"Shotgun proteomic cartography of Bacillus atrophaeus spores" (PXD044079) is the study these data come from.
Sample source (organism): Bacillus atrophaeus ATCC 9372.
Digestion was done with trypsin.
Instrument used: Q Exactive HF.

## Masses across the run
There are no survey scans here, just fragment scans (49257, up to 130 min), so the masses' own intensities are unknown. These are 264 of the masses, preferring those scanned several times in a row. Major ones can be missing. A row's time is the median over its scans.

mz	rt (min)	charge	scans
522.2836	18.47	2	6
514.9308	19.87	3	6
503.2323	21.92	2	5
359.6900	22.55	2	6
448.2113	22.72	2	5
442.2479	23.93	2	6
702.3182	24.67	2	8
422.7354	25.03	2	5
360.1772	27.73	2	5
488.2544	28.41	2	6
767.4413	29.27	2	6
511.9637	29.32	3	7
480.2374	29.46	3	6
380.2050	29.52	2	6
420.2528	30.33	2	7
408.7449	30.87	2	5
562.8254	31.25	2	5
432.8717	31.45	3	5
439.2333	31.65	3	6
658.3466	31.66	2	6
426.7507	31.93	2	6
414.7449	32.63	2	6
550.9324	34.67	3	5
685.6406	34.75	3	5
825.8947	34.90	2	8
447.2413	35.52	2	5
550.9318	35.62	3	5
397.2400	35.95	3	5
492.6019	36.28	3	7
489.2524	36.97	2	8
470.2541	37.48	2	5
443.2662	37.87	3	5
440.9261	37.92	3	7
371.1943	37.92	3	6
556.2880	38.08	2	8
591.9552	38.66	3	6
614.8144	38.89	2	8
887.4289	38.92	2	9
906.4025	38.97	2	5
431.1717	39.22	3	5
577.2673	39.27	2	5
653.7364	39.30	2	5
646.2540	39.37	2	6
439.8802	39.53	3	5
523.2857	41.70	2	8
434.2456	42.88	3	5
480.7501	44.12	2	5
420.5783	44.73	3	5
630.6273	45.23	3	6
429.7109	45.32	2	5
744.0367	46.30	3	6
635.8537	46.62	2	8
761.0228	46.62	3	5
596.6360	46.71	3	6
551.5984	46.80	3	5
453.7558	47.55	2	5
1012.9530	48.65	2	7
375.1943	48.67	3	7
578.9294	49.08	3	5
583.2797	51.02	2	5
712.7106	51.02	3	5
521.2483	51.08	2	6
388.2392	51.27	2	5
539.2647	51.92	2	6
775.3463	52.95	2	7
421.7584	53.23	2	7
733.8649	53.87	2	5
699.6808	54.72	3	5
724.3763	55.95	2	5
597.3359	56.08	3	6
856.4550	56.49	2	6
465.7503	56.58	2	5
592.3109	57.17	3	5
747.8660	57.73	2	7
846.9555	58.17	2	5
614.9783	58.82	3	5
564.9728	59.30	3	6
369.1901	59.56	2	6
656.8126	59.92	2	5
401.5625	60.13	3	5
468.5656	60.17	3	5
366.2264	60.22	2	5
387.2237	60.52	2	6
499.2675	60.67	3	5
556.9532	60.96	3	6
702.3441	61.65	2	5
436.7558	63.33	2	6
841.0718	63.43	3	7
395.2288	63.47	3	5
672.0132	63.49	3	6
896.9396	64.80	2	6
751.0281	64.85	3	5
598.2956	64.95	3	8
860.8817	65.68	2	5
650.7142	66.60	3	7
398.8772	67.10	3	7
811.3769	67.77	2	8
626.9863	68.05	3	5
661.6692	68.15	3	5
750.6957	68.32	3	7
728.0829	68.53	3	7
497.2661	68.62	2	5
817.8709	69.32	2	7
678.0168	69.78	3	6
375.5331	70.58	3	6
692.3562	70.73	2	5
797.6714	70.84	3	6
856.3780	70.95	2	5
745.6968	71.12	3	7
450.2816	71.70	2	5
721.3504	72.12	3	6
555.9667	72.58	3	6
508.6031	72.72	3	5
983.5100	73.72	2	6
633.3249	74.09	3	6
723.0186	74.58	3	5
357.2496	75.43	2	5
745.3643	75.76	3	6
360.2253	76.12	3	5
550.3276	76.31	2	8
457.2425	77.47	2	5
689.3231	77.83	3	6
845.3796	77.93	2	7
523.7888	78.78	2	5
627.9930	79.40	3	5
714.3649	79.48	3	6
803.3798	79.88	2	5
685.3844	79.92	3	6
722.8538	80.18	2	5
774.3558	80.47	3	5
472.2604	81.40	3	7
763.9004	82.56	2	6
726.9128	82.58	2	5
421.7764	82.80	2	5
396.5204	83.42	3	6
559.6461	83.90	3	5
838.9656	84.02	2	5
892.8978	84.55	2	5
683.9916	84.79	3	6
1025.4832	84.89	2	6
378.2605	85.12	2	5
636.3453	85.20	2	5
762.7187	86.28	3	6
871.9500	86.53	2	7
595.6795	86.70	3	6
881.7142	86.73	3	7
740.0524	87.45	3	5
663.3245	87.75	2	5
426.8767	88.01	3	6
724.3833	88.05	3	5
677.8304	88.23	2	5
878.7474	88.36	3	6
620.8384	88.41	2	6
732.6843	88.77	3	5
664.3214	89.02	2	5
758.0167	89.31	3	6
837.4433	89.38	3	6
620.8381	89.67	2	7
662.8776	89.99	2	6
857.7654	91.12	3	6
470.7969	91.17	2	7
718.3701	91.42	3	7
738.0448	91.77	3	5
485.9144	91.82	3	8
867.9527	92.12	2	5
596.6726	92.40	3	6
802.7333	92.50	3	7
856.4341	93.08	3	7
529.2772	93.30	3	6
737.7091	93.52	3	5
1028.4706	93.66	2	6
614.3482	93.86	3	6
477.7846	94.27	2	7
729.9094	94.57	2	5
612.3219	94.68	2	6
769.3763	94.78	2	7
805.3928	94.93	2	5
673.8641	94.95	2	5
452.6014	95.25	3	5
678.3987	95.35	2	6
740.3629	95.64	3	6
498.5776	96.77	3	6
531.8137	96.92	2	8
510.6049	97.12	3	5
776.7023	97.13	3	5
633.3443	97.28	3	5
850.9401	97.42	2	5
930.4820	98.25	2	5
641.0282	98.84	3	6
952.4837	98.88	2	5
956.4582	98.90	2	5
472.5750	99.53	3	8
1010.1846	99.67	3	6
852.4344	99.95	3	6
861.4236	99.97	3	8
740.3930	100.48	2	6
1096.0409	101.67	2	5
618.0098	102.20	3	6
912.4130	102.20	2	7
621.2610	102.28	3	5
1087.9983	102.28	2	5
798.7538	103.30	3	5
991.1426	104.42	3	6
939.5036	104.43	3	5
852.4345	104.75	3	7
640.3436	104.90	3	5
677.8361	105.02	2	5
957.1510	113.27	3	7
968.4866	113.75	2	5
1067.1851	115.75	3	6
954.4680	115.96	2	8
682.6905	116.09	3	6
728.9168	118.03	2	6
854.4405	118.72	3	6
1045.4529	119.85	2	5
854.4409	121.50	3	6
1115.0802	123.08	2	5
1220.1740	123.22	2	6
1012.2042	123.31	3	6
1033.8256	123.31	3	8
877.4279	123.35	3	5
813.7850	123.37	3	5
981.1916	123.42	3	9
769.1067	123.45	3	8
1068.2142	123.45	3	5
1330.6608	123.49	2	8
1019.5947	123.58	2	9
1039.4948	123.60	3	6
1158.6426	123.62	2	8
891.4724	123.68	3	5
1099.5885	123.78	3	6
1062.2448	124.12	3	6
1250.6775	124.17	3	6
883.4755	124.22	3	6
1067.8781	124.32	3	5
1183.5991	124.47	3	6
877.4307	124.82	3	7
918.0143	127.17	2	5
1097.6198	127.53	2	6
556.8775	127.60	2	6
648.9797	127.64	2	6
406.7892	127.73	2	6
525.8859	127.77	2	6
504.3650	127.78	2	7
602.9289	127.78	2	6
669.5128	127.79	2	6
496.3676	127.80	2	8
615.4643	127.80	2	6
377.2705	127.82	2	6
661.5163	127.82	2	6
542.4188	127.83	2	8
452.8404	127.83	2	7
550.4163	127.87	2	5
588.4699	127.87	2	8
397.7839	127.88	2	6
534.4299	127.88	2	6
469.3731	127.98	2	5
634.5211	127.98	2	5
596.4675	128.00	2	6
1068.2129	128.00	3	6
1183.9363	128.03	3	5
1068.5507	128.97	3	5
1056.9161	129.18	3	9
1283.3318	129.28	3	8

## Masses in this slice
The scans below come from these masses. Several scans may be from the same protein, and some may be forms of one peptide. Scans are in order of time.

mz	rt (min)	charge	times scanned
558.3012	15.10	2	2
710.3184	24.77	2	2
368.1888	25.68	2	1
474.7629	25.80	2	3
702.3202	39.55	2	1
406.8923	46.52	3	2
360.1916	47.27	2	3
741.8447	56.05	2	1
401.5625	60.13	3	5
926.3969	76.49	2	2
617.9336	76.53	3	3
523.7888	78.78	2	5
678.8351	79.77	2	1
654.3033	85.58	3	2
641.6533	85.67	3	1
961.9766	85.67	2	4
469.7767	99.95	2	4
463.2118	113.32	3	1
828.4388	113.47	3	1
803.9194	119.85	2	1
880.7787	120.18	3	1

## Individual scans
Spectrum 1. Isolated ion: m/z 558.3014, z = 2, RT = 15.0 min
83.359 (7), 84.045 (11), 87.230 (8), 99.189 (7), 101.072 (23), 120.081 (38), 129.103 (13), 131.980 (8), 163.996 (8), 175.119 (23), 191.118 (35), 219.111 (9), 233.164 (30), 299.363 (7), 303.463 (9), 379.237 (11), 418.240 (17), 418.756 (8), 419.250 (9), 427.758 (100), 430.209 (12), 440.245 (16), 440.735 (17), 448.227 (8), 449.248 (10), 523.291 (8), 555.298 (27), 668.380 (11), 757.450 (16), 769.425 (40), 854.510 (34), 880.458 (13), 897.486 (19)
Top hit: AFQTIHKDR 99%
From: Probable cytosol aminopeptidase (pepA, A0ABN3ZFQ5)
Fragment matches:
83.359 7 none
84.045 11 immonium Q-NH3
87.230 8 none
99.189 7 none
101.072 23 immonium Q
120.081 38 immonium F
129.103 13 none
131.980 8 none
163.996 8 none
175.119 23 y1
191.118 35 a2
219.111 9 b2
233.164 30 none
299.363 7 none
303.463 9 none
379.237 11 none
418.240 17 y3
418.756 8 none
419.250 9 none
427.758 100 none
430.209 12 b4-H2O
440.245 16 y7-H2O^2+
440.735 17 y7-NH3^2+
448.227 8 none
449.248 10 y7^2+
523.291 8 none
555.298 27 y4
668.380 11 y5
757.450 16 none
769.425 40 y6
854.510 34 none
880.458 13 y7-NH3
897.486 19 y7

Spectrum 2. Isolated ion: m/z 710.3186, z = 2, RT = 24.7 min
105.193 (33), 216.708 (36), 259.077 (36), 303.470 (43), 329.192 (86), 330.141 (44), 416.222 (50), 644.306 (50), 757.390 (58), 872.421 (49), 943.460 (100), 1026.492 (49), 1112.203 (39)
Top hit: NSQM(ox)ADLNNSPGR 99%
From: Probable cytosol aminopeptidase (pepA, A0ABN3ZFQ5)
Fragment matches:
105.193 33 none
216.708 36 none
259.077 36 none
303.470 43 none
329.192 86 y3
330.141 44 b3
416.222 50 y4
644.306 50 y6
757.390 58 y7
872.421 49 y8
943.460 100 y9
1026.492 49 y10-CH4SO
1112.203 39 none

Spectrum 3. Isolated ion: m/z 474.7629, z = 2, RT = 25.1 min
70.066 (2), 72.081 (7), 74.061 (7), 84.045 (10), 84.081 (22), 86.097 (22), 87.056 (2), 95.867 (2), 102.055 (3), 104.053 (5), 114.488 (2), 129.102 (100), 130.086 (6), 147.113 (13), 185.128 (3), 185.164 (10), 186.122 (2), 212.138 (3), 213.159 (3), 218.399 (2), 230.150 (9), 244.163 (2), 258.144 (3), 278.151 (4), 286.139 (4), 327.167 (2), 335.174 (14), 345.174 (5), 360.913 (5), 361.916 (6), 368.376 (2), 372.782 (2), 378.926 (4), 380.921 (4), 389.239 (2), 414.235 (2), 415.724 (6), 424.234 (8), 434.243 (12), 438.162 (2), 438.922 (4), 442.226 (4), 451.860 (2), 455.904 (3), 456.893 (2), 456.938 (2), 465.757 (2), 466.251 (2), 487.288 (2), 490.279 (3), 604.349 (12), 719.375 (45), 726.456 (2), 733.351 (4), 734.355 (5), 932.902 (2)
Top hit: TKDGIVGMK 99%
From: Probable cytosol aminopeptidase (pepA, A0ABN3ZFQ5)
Fragment matches:
70.066 2 none
72.081 7 immonium V
74.061 7 a1
84.045 10 none
84.081 22 immonium K-NH3
86.097 22 immonium L/I
87.056 2 none
95.867 2 none
102.055 3 none
104.053 5 immonium M
114.488 2 none
129.102 100 y1-H2O
130.086 6 y1-NH3
147.113 13 y1
185.128 3 none
185.164 10 internal IV-CO
186.122 2 none
212.138 3 b2-H2O
213.159 3 internal IV
218.399 2 none
230.150 9 b2
244.163 2 none
258.144 3 b5^2+
278.151 4 y2
286.139 4 internal DGI
327.167 2 b3-H2O
335.174 14 y3
345.174 5 b3
360.913 5 none
361.916 6 none
368.376 2 none
372.782 2 none
378.926 4 none
380.921 4 none
389.239 2 none
414.235 2 internal KDGI
415.724 6 y8-NH3^2+
424.234 8 y8^2+
434.243 12 y4
438.162 2 none
438.922 4 none
442.226 4 none
451.860 2 none
455.904 3 none
456.893 2 none
456.938 2 none
465.757 2 precursor-H2O^2+
466.251 2 precursor-NH3^2+
487.288 2 none
490.279 3 none
604.349 12 y6
719.375 45 y7
726.456 2 none
733.351 4 none
734.355 5 none
932.902 2 none

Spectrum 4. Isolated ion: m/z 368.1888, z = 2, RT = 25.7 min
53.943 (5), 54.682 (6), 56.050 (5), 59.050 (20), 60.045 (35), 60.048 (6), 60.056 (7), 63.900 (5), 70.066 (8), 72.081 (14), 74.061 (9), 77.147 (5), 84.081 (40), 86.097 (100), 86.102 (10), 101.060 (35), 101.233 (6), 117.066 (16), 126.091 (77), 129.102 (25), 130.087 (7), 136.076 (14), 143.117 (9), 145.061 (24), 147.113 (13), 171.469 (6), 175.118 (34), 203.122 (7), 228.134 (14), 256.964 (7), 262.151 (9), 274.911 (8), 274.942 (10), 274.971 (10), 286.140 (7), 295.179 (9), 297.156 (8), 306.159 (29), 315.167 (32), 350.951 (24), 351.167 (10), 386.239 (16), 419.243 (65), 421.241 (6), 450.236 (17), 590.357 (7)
Top hit: DGIVGM(ox)K 90%
From: Probable cytosol aminopeptidase (pepA, A0ABN3ZFQ5)
Fragment matches:
53.943 5 none
54.682 6 none
56.050 5 none
59.050 20 none
60.045 35 none
60.048 6 none
60.056 7 none
63.900 5 none
70.066 8 none
72.081 14 immonium V
74.061 9 none
77.147 5 none
84.081 40 immonium K-NH3
86.097 100 immonium L/I
86.102 10 none
101.060 35 none
101.233 6 none
117.066 16 none
126.091 77 none
129.102 25 y1-H2O
130.087 7 y1-NH3
136.076 14 none
143.117 9 none
145.061 24 a2
147.113 13 y1
171.469 6 none
175.118 34 none
203.122 7 none
228.134 14 none
256.964 7 none
262.151 9 none
274.911 8 none
274.942 10 none
274.971 10 none
286.140 7 b3
295.179 9 none
297.156 8 none
306.159 29 none
315.167 32 none
350.951 24 none
351.167 10 y3
386.239 16 y4-CH4SO
419.243 65 none
421.241 6 none
450.236 17 y4
590.357 7 none

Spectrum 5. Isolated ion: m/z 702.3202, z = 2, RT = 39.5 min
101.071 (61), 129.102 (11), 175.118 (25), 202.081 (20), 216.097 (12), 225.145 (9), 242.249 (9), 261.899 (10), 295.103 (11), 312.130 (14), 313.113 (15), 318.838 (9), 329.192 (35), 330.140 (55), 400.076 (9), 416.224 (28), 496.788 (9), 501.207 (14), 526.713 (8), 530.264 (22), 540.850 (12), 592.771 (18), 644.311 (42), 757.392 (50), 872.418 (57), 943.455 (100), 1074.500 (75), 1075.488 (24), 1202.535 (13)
Compared with scan 2, this peptide measures about 16.00 Da lighter. Recurring here: that scan's b3, y3, y4, y6, y7, y8 and y9.
Top hit: NSQMADLNNSPGR 99%
From: Probable cytosol aminopeptidase (pepA, A0ABN3ZFQ5)
Fragment matches:
101.071 61 immonium Q
129.102 11 none
175.118 25 y1
202.081 20 b2
216.097 12 internal SQ
225.145 9 none
242.249 9 none
261.899 10 none
295.103 11 none
312.130 14 b3-H2O
313.113 15 b3-NH3
318.838 9 none
329.192 35 y3
330.140 55 b3
400.076 9 none
416.224 28 y4
496.788 9 none
501.207 14 none
526.713 8 none
530.264 22 y5
540.850 12 none
592.771 18 y11-H2O^2+
644.311 42 y6
757.392 50 y7
872.418 57 y8
943.455 100 y9
1074.500 75 y10
1075.488 24 none
1202.535 13 none

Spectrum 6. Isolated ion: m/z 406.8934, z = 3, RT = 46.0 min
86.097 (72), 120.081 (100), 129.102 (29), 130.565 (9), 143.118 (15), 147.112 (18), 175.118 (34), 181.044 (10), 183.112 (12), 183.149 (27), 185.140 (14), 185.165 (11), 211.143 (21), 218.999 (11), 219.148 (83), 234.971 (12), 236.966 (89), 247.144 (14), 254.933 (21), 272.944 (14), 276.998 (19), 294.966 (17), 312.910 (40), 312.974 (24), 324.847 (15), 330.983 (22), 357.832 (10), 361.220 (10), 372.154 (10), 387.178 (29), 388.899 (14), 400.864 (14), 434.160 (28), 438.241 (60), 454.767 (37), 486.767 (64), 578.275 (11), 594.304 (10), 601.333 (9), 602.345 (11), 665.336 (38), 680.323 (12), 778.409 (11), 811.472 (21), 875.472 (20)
Top hit: VFPPLASGM(ox)KR 99%
From: Probable cytosol aminopeptidase (pepA, A0ABN3ZFQ5)
Fragment matches:
86.097 72 immonium L/I
120.081 100 immonium F
129.102 29 none
130.565 9 none
143.118 15 none
147.112 18 none
175.118 34 y1
181.044 10 none
183.112 12 none
183.149 27 internal PL-CO
185.140 14 none
185.165 11 none
211.143 21 internal PL
218.999 11 none
219.148 83 a2
234.971 12 none
236.966 89 none
247.144 14 b2
254.933 21 none
272.944 14 none
276.998 19 none
294.966 17 none
312.910 40 none
312.974 24 none
324.847 15 y9^3+
330.983 22 none
357.832 10 none
361.220 10 none
372.154 10 none
387.178 29 none
388.899 14 none
400.864 14 none
434.160 28 none
438.241 60 y8^2+
454.767 37 y9-CH4SO^2+
486.767 64 y9^2+
578.275 11 none
594.304 10 y5
601.333 9 none
602.345 11 none
665.336 38 y6
680.323 12 none
778.409 11 none
811.472 21 y8-CH4SO
875.472 20 y8

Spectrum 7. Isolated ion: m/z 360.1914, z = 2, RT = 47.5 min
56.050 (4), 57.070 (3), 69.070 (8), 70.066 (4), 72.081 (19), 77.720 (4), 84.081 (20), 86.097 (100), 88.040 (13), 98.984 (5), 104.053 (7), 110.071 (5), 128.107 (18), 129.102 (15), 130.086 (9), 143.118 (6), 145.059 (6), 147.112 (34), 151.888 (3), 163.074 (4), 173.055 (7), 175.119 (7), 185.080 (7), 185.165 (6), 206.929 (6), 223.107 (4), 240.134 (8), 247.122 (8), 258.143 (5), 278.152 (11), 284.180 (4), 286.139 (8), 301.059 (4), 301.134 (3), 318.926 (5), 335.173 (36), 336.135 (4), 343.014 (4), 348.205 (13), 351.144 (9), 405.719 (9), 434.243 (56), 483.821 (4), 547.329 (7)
Against scan 4, this peptide measures about 15.99 Da lighter. Shared peaks include that scan's b3 and y1. Shifted by that mass: that scan's y3 to 335.173, y4 to 434.243.
Top hit: DGIVGMK 99%
From: Probable cytosol aminopeptidase (pepA, A0ABN3ZFQ5)
Fragment matches:
56.050 4 none
57.070 3 none
69.070 8 none
70.066 4 none
72.081 19 immonium V
77.720 4 none
84.081 20 immonium K-NH3
86.097 100 immonium L/I
88.040 13 a1
98.984 5 none
104.053 7 immonium M
110.071 5 none
128.107 18 none
129.102 15 y1-H2O
130.086 9 y1-NH3
143.118 6 none
145.059 6 a2
147.112 34 y1
151.888 3 none
163.074 4 none
173.055 7 b2
175.119 7 none
185.080 7 none
185.165 6 none
206.929 6 none
223.107 4 none
240.134 8 none
247.122 8 none
258.143 5 a3
278.152 11 y2
284.180 4 none
286.139 8 b3
301.059 4 none
301.134 3 none
318.926 5 none
335.173 36 y3
336.135 4 none
343.014 4 none
348.205 13 none
351.144 9 none
405.719 9 none
434.243 56 y4
483.821 4 none
547.329 7 y5

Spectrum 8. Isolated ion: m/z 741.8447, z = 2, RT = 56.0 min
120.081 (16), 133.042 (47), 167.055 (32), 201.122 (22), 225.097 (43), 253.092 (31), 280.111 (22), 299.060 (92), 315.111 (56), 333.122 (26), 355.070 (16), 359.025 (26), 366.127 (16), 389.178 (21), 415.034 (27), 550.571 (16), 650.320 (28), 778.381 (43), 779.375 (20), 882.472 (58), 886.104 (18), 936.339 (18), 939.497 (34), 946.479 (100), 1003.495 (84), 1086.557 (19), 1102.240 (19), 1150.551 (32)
Top hit: ATC(cam)FGPAGATGVM(ox)AR 90%
From: Probable cytosol aminopeptidase (pepA, A0ABN3ZFQ5)
Fragment matches:
120.081 16 immonium F
133.042 47 immonium C(cam)
167.055 32 none
201.122 22 none
225.097 43 none
253.092 31 none
280.111 22 none
299.060 92 none
315.111 56 b3-H2O
333.122 26 b3
355.070 16 none
359.025 26 none
366.127 16 none
389.178 21 none
415.034 27 none
550.571 16 none
650.320 28 y6
778.381 43 y8
779.375 20 none
882.472 58 y10-CH4SO
886.104 18 none
936.339 18 none
939.497 34 y11-CH4SO
946.479 100 y10
1003.495 84 y11
1086.557 19 y12-CH4SO
1102.240 19 none
1150.551 32 y12

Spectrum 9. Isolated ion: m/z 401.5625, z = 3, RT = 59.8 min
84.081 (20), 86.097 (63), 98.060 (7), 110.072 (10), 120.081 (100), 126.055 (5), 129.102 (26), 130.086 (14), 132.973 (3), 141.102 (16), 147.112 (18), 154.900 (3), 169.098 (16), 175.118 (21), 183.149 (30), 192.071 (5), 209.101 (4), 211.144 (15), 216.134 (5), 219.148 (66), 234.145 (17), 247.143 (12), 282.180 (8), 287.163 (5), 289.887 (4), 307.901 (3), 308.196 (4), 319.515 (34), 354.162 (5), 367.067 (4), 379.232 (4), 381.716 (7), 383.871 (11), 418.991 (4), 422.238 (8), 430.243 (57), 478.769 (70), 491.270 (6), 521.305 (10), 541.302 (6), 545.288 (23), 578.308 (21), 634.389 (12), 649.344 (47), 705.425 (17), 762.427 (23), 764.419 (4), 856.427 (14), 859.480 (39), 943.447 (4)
Against scan 6, the neutral mass is about 15.99 Da lighter. Shared peaks include that scan's b2 and y1. Shifted by that mass, divided by the ion's charge: scan 6's y5 to 578.308, y6 to 649.344, y8 to 859.480, y8^2+ to 430.243, y9^2+ to 478.769.
Top hit: VFPPLASGMKR 99%
From: Probable cytosol aminopeptidase (pepA, A0ABN3ZFQ5)
Fragment matches:
84.081 20 immonium K-NH3
86.097 63 immonium L/I
98.060 7 none
110.072 10 none
120.081 100 immonium F
126.055 5 none
129.102 26 none
130.086 14 none
132.973 3 none
141.102 16 none
147.112 18 none
154.900 3 none
169.098 16 none
175.118 21 y1
183.149 30 internal PL-CO
192.071 5 none
209.101 4 none
211.144 15 internal PL
216.134 5 none
219.148 66 a2
234.145 17 none
247.143 12 b2
282.180 8 internal PLA
287.163 5 y8^3+
289.887 4 none
307.901 3 none
308.196 4 internal PPL
319.515 34 y9^3+
354.162 5 none
367.067 4 none
379.232 4 internal PPLA
381.716 7 y7^2+
383.871 11 none
418.991 4 none
422.238 8 none
430.243 57 y8^2+
478.769 70 y9^2+
491.270 6 y4
521.305 10 none
541.302 6 none
545.288 23 none
578.308 21 y5
634.389 12 none
649.344 47 y6
705.425 17 none
762.427 23 y7
764.419 4 none
856.427 14 none
859.480 39 y8
943.447 4 none

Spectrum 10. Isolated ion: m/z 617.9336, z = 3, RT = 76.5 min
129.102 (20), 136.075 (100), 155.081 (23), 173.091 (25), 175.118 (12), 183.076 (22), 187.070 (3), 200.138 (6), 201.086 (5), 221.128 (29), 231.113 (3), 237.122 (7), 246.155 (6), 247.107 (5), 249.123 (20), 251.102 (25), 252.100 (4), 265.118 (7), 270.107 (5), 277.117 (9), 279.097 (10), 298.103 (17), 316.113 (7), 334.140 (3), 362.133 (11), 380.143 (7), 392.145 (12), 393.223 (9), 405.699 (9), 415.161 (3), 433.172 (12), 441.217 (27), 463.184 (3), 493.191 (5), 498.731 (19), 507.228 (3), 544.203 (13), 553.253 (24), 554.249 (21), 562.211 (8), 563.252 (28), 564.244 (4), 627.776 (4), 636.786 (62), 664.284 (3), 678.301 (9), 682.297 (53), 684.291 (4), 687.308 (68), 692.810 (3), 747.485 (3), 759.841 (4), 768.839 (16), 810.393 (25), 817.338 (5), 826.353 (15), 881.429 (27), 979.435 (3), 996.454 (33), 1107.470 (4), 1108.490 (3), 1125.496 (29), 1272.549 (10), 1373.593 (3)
Top hit: EADYTFEDAKEC(cam)FAR 99%
From: Probable cytosol aminopeptidase (pepA, A0ABN3ZFQ5)
Fragment matches:
129.102 20 none
136.075 100 immonium Y
155.081 23 none
173.091 25 a2
175.118 12 y1
183.076 22 b2-H2O
187.070 3 internal AD
200.138 6 internal AK
201.086 5 b2
221.128 29 internal TF-CO
231.113 3 internal TF-H2O
237.122 7 internal YT-CO
246.155 6 y2
247.107 5 internal YT-H2O
249.123 20 internal TF
251.102 25 internal DY-CO
252.100 4 none
265.118 7 internal YT
270.107 5 none
277.117 9 internal FE
279.097 10 internal DY
298.103 17 b3-H2O
316.113 7 b3
334.140 3 none
362.133 11 internal DYT-H2O
380.143 7 internal DYT
392.145 12 internal FED
393.223 9 y3
405.699 9 y6^2+
415.161 3 none
433.172 12 none
441.217 27 y7^2+
463.184 3 internal FEDA
493.191 5 internal TFED
498.731 19 y8^2+
507.228 3 none
544.203 13 none
553.253 24 y4
554.249 21 y9-H2O^2+
562.211 8 b5-H2O
563.252 28 y9^2+
564.244 4 none
627.776 4 y10-H2O^2+
636.786 62 y10^2+
664.284 3 y5-H2O
678.301 9 y11-H2O^2+
682.297 53 y5
684.291 4 none
687.308 68 y11^2+
692.810 3 none
747.485 3 none
759.841 4 y12-H2O^2+
768.839 16 y12^2+
810.393 25 y6
817.338 5 none
826.353 15 y13^2+
881.429 27 y7
979.435 3 y8-NH3
996.454 33 y8
1107.470 4 none
1108.490 3 none
1125.496 29 y9
1272.549 10 none
1373.593 3 none

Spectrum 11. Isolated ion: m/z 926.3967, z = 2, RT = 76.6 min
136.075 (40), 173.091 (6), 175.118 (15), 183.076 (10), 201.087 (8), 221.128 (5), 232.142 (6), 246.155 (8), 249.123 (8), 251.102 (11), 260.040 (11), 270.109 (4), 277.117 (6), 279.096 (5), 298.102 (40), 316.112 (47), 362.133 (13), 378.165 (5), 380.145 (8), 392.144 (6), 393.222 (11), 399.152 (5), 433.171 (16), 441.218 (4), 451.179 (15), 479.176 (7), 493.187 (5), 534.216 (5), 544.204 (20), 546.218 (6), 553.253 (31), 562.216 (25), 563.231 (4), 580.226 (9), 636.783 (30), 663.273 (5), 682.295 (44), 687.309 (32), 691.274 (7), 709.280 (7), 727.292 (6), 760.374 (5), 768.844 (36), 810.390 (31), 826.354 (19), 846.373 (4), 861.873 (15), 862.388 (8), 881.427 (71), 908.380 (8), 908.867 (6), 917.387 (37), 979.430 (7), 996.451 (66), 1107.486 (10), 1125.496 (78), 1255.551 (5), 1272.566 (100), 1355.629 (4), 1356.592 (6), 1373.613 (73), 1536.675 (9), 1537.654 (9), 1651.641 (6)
The same neutral mass as scan 10, in a different charge state and at about the same time. Shared peaks include that scan's y7, y7^2+, y8, y9, y10^2+, y11^2+, y12^2+ and y13^2+.
Top hit: EADYTFEDAKEC(cam)FAR 99%
From: Probable cytosol aminopeptidase (pepA, A0ABN3ZFQ5)
Fragment matches:
136.075 40 immonium Y
173.091 6 a2
175.118 15 y1
183.076 10 b2-H2O
201.087 8 b2
221.128 5 internal TF-CO
232.142 6 none
246.155 8 y2
249.123 8 internal TF
251.102 11 internal DY-CO
260.040 11 none
270.109 4 none
277.117 6 internal FE
279.096 5 internal DY
298.102 40 b3-H2O
316.112 47 b3
362.133 13 internal DYT-H2O
378.165 5 internal TFE
380.145 8 internal DYT
392.144 6 internal FED
393.222 11 y3
399.152 5 none
433.171 16 none
441.218 4 y7^2+
451.179 15 a4
479.176 7 b4
493.187 5 none
534.216 5 none
544.204 20 none
546.218 6 none
553.253 31 y4
562.216 25 b5-H2O
563.231 4 none
580.226 9 b5
636.783 30 y10^2+
663.273 5 none
682.295 44 y5
687.309 32 y11^2+
691.274 7 none
709.280 7 b6-H2O
727.292 6 b6
760.374 5 none
768.844 36 y12^2+
810.390 31 y6
826.354 19 y13^2+
846.373 4 none
861.873 15 y14^2+
862.388 8 none
881.427 71 y7
908.380 8 none
908.867 6 none
917.387 37 precursor-H2O^2+
979.430 7 y8-NH3
996.451 66 y8
1107.486 10 y9-H2O
1125.496 78 y9
1255.551 5 none
1272.566 100 y10
1355.629 4 none
1356.592 6 y11-NH3
1373.613 73 y11
1536.675 9 y12
1537.654 9 none
1651.641 6 none

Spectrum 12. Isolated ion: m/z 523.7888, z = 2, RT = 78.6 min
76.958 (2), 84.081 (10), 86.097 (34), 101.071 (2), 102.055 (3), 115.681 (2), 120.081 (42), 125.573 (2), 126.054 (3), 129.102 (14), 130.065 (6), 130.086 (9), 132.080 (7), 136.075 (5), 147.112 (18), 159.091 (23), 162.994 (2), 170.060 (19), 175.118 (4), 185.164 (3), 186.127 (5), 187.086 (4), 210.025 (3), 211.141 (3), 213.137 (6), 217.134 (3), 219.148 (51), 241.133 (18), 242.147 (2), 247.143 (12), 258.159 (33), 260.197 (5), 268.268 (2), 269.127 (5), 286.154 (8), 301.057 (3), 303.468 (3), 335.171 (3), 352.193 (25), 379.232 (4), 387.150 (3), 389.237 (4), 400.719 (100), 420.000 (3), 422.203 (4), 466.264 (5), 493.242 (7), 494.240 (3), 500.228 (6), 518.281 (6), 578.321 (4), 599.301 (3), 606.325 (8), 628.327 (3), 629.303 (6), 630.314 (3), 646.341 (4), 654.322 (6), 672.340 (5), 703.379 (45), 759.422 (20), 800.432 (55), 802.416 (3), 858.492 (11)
Relative to scan 9, the neutral mass is about 156.10 Da lighter. The peaks in common include scan 9's b2. Moved by the same mass: scan 9's y4 to 335.171 (y3 here), y5 to 422.203 (y4 here), y6 to 493.242 (y5 here), y7 to 606.325 (y6 here), y8 to 703.379 (y7 here).
Top hit: VFPPLASGMK 99%
From: Probable cytosol aminopeptidase (pepA, A0ABN3ZFQ5)
Fragment matches:
76.958 2 none
84.081 10 immonium K-NH3
86.097 34 immonium L/I
101.071 2 none
102.055 3 none
115.681 2 none
120.081 42 immonium F
125.573 2 none
126.054 3 none
129.102 14 y1-H2O
130.065 6 none
130.086 9 y1-NH3
132.080 7 none
136.075 5 none
147.112 18 y1
159.091 23 none
162.994 2 none
170.060 19 none
175.118 4 none
185.164 3 none
186.127 5 none
187.086 4 none
210.025 3 none
211.141 3 none
213.137 6 none
217.134 3 none
219.148 51 a2
241.133 18 none
242.147 2 none
247.143 12 b2
258.159 33 none
260.197 5 none
268.268 2 none
269.127 5 none
286.154 8 none
301.057 3 none
303.468 3 none
335.171 3 y3
352.193 25 y7^2+
379.232 4 internal PPLA
387.150 3 none
389.237 4 none
400.719 100 y8^2+
420.000 3 none
422.203 4 y4
466.264 5 internal PPLAS
493.242 7 y5
494.240 3 none
500.228 6 none
518.281 6 none
578.321 4 none
599.301 3 none
606.325 8 y6
628.327 3 none
629.303 6 none
630.314 3 none
646.341 4 none
654.322 6 none
672.340 5 none
703.379 45 y7
759.422 20 none
800.432 55 y8
802.416 3 none
858.492 11 none

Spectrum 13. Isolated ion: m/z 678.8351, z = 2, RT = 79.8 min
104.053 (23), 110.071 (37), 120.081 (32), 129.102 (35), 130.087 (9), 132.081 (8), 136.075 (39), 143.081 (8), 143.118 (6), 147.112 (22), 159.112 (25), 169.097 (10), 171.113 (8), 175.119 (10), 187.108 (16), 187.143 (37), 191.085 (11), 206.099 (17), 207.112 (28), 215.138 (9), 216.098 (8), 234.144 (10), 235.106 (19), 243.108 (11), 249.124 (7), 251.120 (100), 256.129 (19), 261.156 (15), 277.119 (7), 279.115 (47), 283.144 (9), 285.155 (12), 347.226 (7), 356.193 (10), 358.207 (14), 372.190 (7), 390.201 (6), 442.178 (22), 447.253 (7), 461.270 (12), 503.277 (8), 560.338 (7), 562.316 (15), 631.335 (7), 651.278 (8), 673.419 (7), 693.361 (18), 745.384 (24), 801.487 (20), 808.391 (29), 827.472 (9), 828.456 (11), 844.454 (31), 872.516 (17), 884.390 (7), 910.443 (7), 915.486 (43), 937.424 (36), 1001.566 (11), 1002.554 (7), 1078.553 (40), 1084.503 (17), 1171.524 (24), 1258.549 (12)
Top hit: MFYAVNQLENK 99%
From: Probable cytosol aminopeptidase (pepA, A0ABN3ZFQ5)
Fragment matches:
104.053 23 immonium M
110.071 37 none
120.081 32 immonium F
129.102 35 y1-H2O
130.087 9 y1-NH3
132.081 8 none
136.075 39 immonium Y
143.081 8 none
143.118 6 none
147.112 22 y1
159.112 25 none
169.097 10 none
171.113 8 none
175.119 10 none
187.108 16 none
187.143 37 none
191.085 11 none
206.099 17 none
207.112 28 internal YA-CO
215.138 9 none
216.098 8 none
234.144 10 none
235.106 19 internal YA
243.108 11 internal NQ
249.124 7 none
251.120 100 a2
256.129 19 none
261.156 15 y2
277.119 7 none
279.115 47 b2
283.144 9 none
285.155 12 none
347.226 7 none
356.193 10 none
358.207 14 none
372.190 7 y3-H2O
390.201 6 y3
442.178 22 b3
447.253 7 none
461.270 12 none
503.277 8 y4
560.338 7 none
562.316 15 none
631.335 7 y5
651.278 8 none
673.419 7 none
693.361 18 none
745.384 24 y6
801.487 20 none
808.391 29 none
827.472 9 none
828.456 11 none
844.454 31 y7
872.516 17 none
884.390 7 none
910.443 7 none
915.486 43 y8
937.424 36 none
1001.566 11 none
1002.554 7 none
1078.553 40 y9
1084.503 17 none
1171.524 24 none
1258.549 12 none
Probably co-isolated: LGNAEAGAILSNVK [z=2] - 171.113 [b2] | 285.155 [b3] | 356.193 [b4] | 447.253 [y4] | 560.338 [y5] | 673.419 [y6] | 872.516 [y9] | 1001.566 [y10]

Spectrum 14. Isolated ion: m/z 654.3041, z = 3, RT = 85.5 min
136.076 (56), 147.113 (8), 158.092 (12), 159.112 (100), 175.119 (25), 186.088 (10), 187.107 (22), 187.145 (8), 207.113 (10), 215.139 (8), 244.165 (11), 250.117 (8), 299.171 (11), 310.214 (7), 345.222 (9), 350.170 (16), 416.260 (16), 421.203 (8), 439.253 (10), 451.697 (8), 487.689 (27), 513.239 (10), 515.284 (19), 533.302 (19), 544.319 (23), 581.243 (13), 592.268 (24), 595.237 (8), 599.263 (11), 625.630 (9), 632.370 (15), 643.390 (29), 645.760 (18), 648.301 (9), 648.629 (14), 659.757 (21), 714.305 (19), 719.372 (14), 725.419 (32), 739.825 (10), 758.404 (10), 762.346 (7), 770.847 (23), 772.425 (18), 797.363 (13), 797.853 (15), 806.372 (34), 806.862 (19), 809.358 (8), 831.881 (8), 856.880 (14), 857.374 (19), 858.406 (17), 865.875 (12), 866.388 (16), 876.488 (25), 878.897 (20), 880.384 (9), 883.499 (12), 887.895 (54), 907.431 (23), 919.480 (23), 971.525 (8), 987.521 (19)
Top hit: SVYALTEGDSQEVQAGLR with a potassium ion in place of a proton (+37.956 Da); the site is not settled 90%
From: Probable cytosol aminopeptidase (pepA, A0ABN3ZFQ5)
Fragment matches:
136.076 56 immonium Y
147.113 8 none
158.092 12 y1-NH3
159.112 100 a2
175.119 25 y1
186.088 10 none
187.107 22 b2
187.145 8 none
207.113 10 none
215.139 8 internal LT
244.165 11 none
250.117 8 none
299.171 11 internal VQA
310.214 7 none
345.222 9 y3
350.170 16 b3
416.260 16 y4
421.203 8 b4
439.253 10 none
451.697 8 none
487.689 27 none
513.239 10 none
515.284 19 none
533.302 19 none
544.319 23 y5
581.243 13 none
592.268 24 y16^3+
595.237 8 none
599.263 11 y11^2+
625.630 9 none
632.370 15 none
643.390 29 y6
645.760 18 none
648.301 9 precursor-H2O^3+
648.629 14 precursor-NH3^3+
659.757 21 none
714.305 19 y13^2+
719.372 14 none
725.419 32 none
739.825 10 none
758.404 10 none
762.346 7 y14-NH3^2+
770.847 23 y14^2+
772.425 18 y7
797.363 13 y15-H2O^2+
797.853 15 y15-NH3^2+
806.372 34 y15^2+
806.862 19 none
809.358 8 none
831.881 8 none
856.880 14 none
857.374 19 none
858.406 17 none
865.875 12 none
866.388 16 none
876.488 25 none
878.897 20 y16-H2O^2+
880.384 9 none
883.499 12 none
887.895 54 y16^2+
907.431 23 none
919.480 23 none
971.525 8 none
987.521 19 y9

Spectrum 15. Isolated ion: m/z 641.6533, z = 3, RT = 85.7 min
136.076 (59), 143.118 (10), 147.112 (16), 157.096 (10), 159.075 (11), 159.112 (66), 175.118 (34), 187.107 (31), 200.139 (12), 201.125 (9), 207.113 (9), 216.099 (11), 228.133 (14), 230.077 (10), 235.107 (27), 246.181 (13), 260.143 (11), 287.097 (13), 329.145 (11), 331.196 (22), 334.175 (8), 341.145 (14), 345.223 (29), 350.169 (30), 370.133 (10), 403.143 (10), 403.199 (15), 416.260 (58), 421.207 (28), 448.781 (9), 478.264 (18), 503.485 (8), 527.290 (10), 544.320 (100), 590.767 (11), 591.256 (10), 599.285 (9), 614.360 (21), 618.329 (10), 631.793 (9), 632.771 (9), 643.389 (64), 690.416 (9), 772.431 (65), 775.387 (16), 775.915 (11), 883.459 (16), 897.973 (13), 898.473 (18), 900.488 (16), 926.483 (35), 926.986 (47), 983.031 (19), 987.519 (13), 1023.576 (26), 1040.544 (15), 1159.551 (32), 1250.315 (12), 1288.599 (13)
Compared with scan 14, this peptide measures about 37.95 Da lighter. Recurring here: scan 14's b4, y1, y3, y4, y5, y6, y7 and y9.
Top hit: SVYALTEGDSQEVQAGLR 99%
From: Probable cytosol aminopeptidase (pepA, A0ABN3ZFQ5)
Fragment matches:
136.076 59 immonium Y
143.118 10 none
147.112 16 none
157.096 10 none
159.075 11 none
159.112 66 a2
175.118 34 y1
187.107 31 b2
200.139 12 internal VQ-CO
201.125 9 none
207.113 9 internal YA-CO
216.099 11 internal SQ
228.133 14 internal VQ
230.077 10 none
235.107 27 internal YA
246.181 13 none
260.143 11 none
287.097 13 none
329.145 11 none
331.196 22 none
334.175 8 internal VYA
341.145 14 none
345.223 29 y3
350.169 30 b3
370.133 10 none
403.143 10 internal TEGD
403.199 15 b4-H2O
416.260 58 y4
421.207 28 b4
448.781 9 none
478.264 18 none
503.485 8 none
527.290 10 y5-NH3
544.320 100 y5
590.767 11 none
591.256 10 none
599.285 9 none
614.360 21 none
618.329 10 none
631.793 9 none
632.771 9 none
643.389 64 y6
690.416 9 none
772.431 65 y7
775.387 16 none
775.915 11 none
883.459 16 y8-NH3
897.973 13 none
898.473 18 none
900.488 16 y8
926.483 35 none
926.986 47 none
983.031 19 none
987.519 13 y9
1023.576 26 none
1040.544 15 none
1159.551 32 none
1250.315 12 none
1288.599 13 y12

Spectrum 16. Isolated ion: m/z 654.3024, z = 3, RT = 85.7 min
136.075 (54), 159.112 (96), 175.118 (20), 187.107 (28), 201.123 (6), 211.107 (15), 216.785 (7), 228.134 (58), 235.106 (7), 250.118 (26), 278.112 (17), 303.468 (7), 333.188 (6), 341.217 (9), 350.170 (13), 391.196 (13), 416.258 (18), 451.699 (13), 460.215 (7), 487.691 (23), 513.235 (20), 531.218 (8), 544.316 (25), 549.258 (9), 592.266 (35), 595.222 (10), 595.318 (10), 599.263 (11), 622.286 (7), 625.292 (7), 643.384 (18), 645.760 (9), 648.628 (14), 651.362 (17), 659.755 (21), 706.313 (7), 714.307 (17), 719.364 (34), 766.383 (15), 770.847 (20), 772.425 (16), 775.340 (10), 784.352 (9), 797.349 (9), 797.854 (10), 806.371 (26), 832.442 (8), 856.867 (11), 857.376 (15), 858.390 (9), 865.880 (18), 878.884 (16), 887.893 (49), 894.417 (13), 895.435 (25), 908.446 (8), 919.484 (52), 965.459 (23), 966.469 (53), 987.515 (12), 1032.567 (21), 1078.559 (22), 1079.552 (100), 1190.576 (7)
Compared with scan 15, the neutral mass is about 37.95 Da heavier. Recurring here: that scan's b2, b3, y1, y4, y5, y6, y7 and y9.
Top hit: SVYALTEGDSQEVQAGLR, carrying a calcium ion in place of two protons (+37.947 Da) at an undetermined site 90%
From: Probable cytosol aminopeptidase (pepA, A0ABN3ZFQ5)
Fragment matches:
136.075 54 immonium Y
159.112 96 a2
175.118 20 y1
187.107 28 b2
201.123 6 none
211.107 15 none
216.785 7 none
228.134 58 none
235.106 7 none
250.118 26 none
278.112 17 none
303.468 7 none
333.188 6 none
341.217 9 none
350.170 13 b3
391.196 13 none
416.258 18 y4
451.699 13 none
460.215 7 none
487.691 23 none
513.235 20 none
531.218 8 none
544.316 25 y5
549.258 9 none
592.266 35 y16^3+
595.222 10 none
595.318 10 none
599.263 11 y11^2+
622.286 7 none
625.292 7 y17^3+
643.384 18 y6
645.760 9 none
648.628 14 precursor-NH3^3+
651.362 17 none
659.755 21 none
706.313 7 none
714.307 17 y13^2+
719.364 34 none
766.383 15 none
770.847 20 y14^2+
772.425 16 y7
775.340 10 none
784.352 9 none
797.349 9 y15-H2O^2+
797.854 10 y15-NH3^2+
806.371 26 y15^2+
832.442 8 none
856.867 11 none
857.376 15 none
858.390 9 none
865.880 18 none
878.884 16 y16-H2O^2+
887.893 49 y16^2+
894.417 13 none
895.435 25 none
908.446 8 none
919.484 52 none
965.459 23 none
966.469 53 none
987.515 12 y9
1032.567 21 none
1078.559 22 none
1079.552 100 none
1190.576 7 none

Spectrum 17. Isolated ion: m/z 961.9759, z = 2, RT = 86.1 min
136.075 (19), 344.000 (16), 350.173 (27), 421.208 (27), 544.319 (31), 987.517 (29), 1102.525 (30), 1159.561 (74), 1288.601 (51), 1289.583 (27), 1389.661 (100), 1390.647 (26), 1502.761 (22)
Same neutral mass as scan 15, at another charge and at about the same time. The peaks in common include scan 15's b3, b4, y5, y9 and y12.
Top hit: SVYALTEGDSQEVQAGLR 90%
From: Probable cytosol aminopeptidase (pepA, A0ABN3ZFQ5)
Fragment matches:
136.075 19 immonium Y
344.000 16 none
350.173 27 b3
421.208 27 b4
544.319 31 y5
987.517 29 y9
1102.525 30 none
1159.561 74 y11
1288.601 51 y12
1289.583 27 none
1389.661 100 y13
1390.647 26 none
1502.761 22 y14

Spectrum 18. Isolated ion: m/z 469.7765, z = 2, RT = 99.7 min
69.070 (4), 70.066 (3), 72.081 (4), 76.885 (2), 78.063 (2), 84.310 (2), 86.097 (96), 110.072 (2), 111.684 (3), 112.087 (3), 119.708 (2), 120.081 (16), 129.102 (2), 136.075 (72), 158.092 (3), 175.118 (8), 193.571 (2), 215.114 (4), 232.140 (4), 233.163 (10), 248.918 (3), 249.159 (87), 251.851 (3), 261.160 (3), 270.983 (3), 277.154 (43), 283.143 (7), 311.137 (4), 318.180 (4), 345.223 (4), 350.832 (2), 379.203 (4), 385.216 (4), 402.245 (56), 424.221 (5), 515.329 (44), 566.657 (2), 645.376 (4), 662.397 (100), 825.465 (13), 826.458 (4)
Top hit: IYFIGLGR 99%
From: Probable cytosol aminopeptidase (pepA, A0ABN3ZFQ5)
Fragment matches:
69.070 4 none
70.066 3 none
72.081 4 none
76.885 2 none
78.063 2 none
84.310 2 none
86.097 96 immonium L/I
110.072 2 none
111.684 3 none
112.087 3 immonium R-NH3
119.708 2 none
120.081 16 immonium F
129.102 2 none
136.075 72 immonium Y
158.092 3 y1-NH3
175.118 8 y1
193.571 2 none
215.114 4 y2-NH3
232.140 4 y2
233.163 10 internal FI-CO
248.918 3 none
249.159 87 a2
251.851 3 none
261.160 3 internal FI
270.983 3 none
277.154 43 b2
283.143 7 internal YF-CO
311.137 4 internal YF
318.180 4 internal FIG
345.223 4 y3
350.832 2 none
379.203 4 none
385.216 4 y4-NH3
402.245 56 y4
424.221 5 b3
515.329 44 y5
566.657 2 none
645.376 4 y6-NH3
662.397 100 y6
825.465 13 y7
826.458 4 none

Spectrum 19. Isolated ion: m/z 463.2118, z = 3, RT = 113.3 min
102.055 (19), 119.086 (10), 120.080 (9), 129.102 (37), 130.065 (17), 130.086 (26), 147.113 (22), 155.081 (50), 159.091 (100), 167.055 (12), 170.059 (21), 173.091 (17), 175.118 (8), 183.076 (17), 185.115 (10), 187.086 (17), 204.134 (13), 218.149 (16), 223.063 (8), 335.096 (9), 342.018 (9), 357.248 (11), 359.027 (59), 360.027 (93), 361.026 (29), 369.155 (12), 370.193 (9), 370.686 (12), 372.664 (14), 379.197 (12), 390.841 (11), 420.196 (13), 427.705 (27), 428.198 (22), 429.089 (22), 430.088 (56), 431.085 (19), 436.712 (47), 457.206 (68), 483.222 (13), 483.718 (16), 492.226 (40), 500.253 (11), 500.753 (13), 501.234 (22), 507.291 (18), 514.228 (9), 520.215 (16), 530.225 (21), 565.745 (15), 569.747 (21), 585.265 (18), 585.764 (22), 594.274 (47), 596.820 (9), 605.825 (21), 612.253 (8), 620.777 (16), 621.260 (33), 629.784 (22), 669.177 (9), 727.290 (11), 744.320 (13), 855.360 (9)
Top hit: EAWEDVIGFVGK + a calcium ion in place of two protons (+37.947 Da) (site open) 90%
From: Probable cytosol aminopeptidase (pepA, A0ABN3ZFQ5)
Fragment matches:
102.055 19 a1
119.086 10 none
120.080 9 immonium F
129.102 37 y1-H2O
130.065 17 none
130.086 26 y1-NH3
147.113 22 y1
155.081 50 none
159.091 100 immonium W
167.055 12 none
170.059 21 none
173.091 17 a2
175.118 8 none
183.076 17 b2-H2O
185.115 10 none
187.086 17 none
204.134 13 y2
218.149 16 none
223.063 8 none
335.096 9 none
342.018 9 none
357.248 11 none
359.027 59 none
360.027 93 none
361.026 29 none
369.155 12 b3-H2O
370.193 9 none
370.686 12 none
372.664 14 none
379.197 12 none
390.841 11 none
420.196 13 y11^3+
427.705 27 y8-H2O^2+
428.198 22 y8-NH3^2+
429.089 22 none
430.088 56 none
431.085 19 none
436.712 47 y8^2+
457.206 68 precursor-H2O^3+
483.222 13 none
483.718 16 none
492.226 40 y9-H2O^2+
500.253 11 none
500.753 13 none
501.234 22 y9^2+
507.291 18 y5
514.228 9 none
520.215 16 none
530.225 21 none
565.745 15 none
569.747 21 none
585.265 18 y10-H2O^2+
585.764 22 y10-NH3^2+
594.274 47 y10^2+
596.820 9 none
605.825 21 none
612.253 8 none
620.777 16 none
621.260 33 none
629.784 22 y11^2+
669.177 9 b5
727.290 11 none
744.320 13 none
855.360 9 none

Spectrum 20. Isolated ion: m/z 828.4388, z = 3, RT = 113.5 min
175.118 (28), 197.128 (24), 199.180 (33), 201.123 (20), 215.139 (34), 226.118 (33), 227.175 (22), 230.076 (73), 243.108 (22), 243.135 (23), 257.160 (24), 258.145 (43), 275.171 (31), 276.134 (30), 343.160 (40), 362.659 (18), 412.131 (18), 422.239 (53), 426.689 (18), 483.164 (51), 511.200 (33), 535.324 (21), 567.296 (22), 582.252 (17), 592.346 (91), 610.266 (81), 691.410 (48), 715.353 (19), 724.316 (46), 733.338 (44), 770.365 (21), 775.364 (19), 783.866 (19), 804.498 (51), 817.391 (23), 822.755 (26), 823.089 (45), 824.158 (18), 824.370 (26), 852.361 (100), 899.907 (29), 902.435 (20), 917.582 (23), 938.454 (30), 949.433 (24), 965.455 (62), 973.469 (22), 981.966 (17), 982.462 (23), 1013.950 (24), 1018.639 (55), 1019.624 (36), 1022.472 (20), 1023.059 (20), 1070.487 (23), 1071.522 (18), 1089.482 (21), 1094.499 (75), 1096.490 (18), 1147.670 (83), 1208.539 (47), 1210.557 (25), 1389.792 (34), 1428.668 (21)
Top hit: no peptide assigned

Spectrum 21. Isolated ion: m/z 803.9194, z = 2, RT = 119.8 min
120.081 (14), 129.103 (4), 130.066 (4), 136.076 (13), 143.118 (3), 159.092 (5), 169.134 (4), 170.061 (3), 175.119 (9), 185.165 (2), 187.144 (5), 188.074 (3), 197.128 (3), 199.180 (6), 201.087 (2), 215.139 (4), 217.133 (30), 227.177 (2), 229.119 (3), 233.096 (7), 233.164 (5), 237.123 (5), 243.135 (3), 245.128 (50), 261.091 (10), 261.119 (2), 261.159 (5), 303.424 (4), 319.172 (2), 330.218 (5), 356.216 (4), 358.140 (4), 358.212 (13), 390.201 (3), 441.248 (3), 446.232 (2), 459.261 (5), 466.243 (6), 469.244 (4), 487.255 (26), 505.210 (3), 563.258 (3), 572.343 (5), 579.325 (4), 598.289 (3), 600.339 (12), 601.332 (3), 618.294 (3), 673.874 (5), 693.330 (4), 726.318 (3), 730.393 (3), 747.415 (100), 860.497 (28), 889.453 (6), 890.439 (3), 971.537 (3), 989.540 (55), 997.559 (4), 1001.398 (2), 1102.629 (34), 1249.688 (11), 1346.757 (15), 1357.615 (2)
Top hit: MEPFIELPAIFSGR 99%
From: Cytochrome c synthesis protein (BATR1942_09445, A0ABM5LYQ5)
Fragment matches:
120.081 14 immonium F
129.103 4 none
130.066 4 none
136.076 13 none
143.118 3 none
159.092 5 none
169.134 4 none
170.061 3 none
175.119 9 y1
185.165 2 none
187.144 5 none
188.074 3 none
197.128 3 none
199.180 6 none
201.087 2 none
215.139 4 internal IE-CO
217.133 30 internal PF-CO
227.177 2 none
229.119 3 none
233.096 7 a2
233.164 5 internal FI-CO
237.123 5 none
243.135 3 internal IE
245.128 50 internal PF
261.091 10 b2
261.119 2 none
261.159 5 internal FI
303.424 4 none
319.172 2 y3
330.218 5 none
356.216 4 internal IEL
358.140 4 b3
358.212 13 internal PFI
390.201 3 internal FIE
441.248 3 none
446.232 2 none
459.261 5 none
466.243 6 y4
469.244 4 none
487.255 26 internal EPFI
505.210 3 b4
563.258 3 none
572.343 5 none
579.325 4 y5
598.289 3 none
600.339 12 internal PFIEL
601.332 3 none
618.294 3 b5
673.874 5 y12^2+
693.330 4 none
726.318 3 none
730.393 3 y7-NH3
747.415 100 y7
860.497 28 y8
889.453 6 none
890.439 3 none
971.537 3 y9-H2O
989.540 55 y9
997.559 4 none
1001.398 2 none
1102.629 34 y10
1249.688 11 y11
1346.757 15 y12
1357.615 2 none

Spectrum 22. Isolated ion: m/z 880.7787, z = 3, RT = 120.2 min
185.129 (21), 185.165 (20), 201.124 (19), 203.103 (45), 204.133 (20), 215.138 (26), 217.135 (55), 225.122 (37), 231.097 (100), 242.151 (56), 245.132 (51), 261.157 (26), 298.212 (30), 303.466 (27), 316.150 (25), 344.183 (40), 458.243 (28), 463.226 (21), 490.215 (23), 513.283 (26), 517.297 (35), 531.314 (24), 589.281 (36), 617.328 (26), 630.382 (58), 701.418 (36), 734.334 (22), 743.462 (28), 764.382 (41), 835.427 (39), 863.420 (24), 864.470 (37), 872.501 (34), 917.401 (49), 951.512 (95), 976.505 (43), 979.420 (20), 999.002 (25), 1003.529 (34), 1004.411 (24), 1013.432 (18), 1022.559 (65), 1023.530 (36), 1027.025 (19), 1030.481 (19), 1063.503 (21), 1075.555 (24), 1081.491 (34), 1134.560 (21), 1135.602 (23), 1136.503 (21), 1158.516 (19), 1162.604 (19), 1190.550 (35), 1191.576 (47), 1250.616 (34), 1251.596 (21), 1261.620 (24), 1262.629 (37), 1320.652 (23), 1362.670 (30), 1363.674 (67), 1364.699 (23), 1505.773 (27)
Top hit: MLVNMPGNM(ox)LTATDLASYAVELAAK 85%
From: Probable cytosol aminopeptidase (pepA, A0ABN3ZFQ5)
Fragment matches:
185.129 21 none
185.165 20 none
201.124 19 y2-NH3
203.103 45 none
204.133 20 none
215.138 26 none
217.135 55 a2
225.122 37 none
231.097 100 none
242.151 56 none
245.132 51 b2
261.157 26 none
298.212 30 none
303.466 27 none
316.150 25 none
344.183 40 none
458.243 28 b4
463.226 21 none
490.215 23 none
513.283 26 none
517.297 35 none
531.314 24 y5
589.281 36 b5
617.328 26 y12-NH3^2+
630.382 58 y6
701.418 36 y7
734.334 22 none
743.462 28 none
764.382 41 none
835.427 39 none
863.420 24 none
864.470 37 y8
872.501 34 none
917.401 49 none
951.512 95 y9
976.505 43 none
979.420 20 none
999.002 25 none
1003.529 34 none
1004.411 24 none
1013.432 18 none
1022.559 65 y10
1023.530 36 none
1027.025 19 none
1030.481 19 none
1063.503 21 none
1075.555 24 none
1081.491 34 none
1134.560 21 none
1135.602 23 none
1136.503 21 none
1158.516 19 none
1162.604 19 none
1190.550 35 none
1191.576 47 none
1250.616 34 none
1251.596 21 none
1261.620 24 none
1262.629 37 none
1320.652 23 none
1362.670 30 none
1363.674 67 none
1364.699 23 none
1505.773 27 y15-H2O
Probably co-isolated: TEIVSLPHDITIADMMEIIQIEK [z=3] - 231.097 [b2] | 344.183 [b3] | 517.297 [y4] | 743.462 [y6] | 1320.652 [y11]

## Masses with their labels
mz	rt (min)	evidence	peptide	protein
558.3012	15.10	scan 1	AFQTIHKDR	pepA
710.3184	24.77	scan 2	NSQM(ox)ADLNNSPGR	pepA
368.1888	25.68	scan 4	DGIVGM(ox)K	pepA
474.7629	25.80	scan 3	TKDGIVGMK	pepA
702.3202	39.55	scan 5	NSQMADLNNSPGR	pepA
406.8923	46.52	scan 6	VFPPLASGM(ox)KR	pepA
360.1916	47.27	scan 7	DGIVGMK	pepA
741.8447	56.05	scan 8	ATC(cam)FGPAGATGVM(ox)AR	pepA
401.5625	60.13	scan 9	VFPPLASGMKR	pepA
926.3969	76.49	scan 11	EADYTFEDAKEC(cam)FAR	pepA
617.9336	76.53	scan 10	EADYTFEDAKEC(cam)FAR	pepA
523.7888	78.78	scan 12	VFPPLASGMK	pepA
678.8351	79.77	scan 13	MFYAVNQLENK	pepA
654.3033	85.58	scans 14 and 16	SVYALTEGDSQEVQAGLR with a potassium ion in place of a proton (+37.956 Da) (unlocalised)	pepA
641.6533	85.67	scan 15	SVYALTEGDSQEVQAGLR	pepA
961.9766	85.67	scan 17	SVYALTEGDSQEVQAGLR	pepA
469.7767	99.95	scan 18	IYFIGLGR	pepA
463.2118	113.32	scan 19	EAWEDVIGFVGK + a calcium ion in place of two protons (+37.947 Da) (site open)	pepA
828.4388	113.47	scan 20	no label	-
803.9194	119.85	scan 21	MEPFIELPAIFSGR	Cytochrome c synthesis protein (A0ABM5LYQ5)
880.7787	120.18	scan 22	MLVNMPGNM(ox)LTATDLASYAVELAAK	pepA

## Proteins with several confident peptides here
- Scans 1, 2, 3, 4, 5, 6, 7, 8, 9, 10, 11, 12, 13, 14, 15, 16, 17, 18, 19 and 22: 13 peptides of Probable cytosol aminopeptidase (pepA, A0ABN3ZFQ5). These scans cover residues 1-11, 58-100, 152-169, 183-207, 250-261, 274-282, 423-435 and 469-483 of its 499 residues.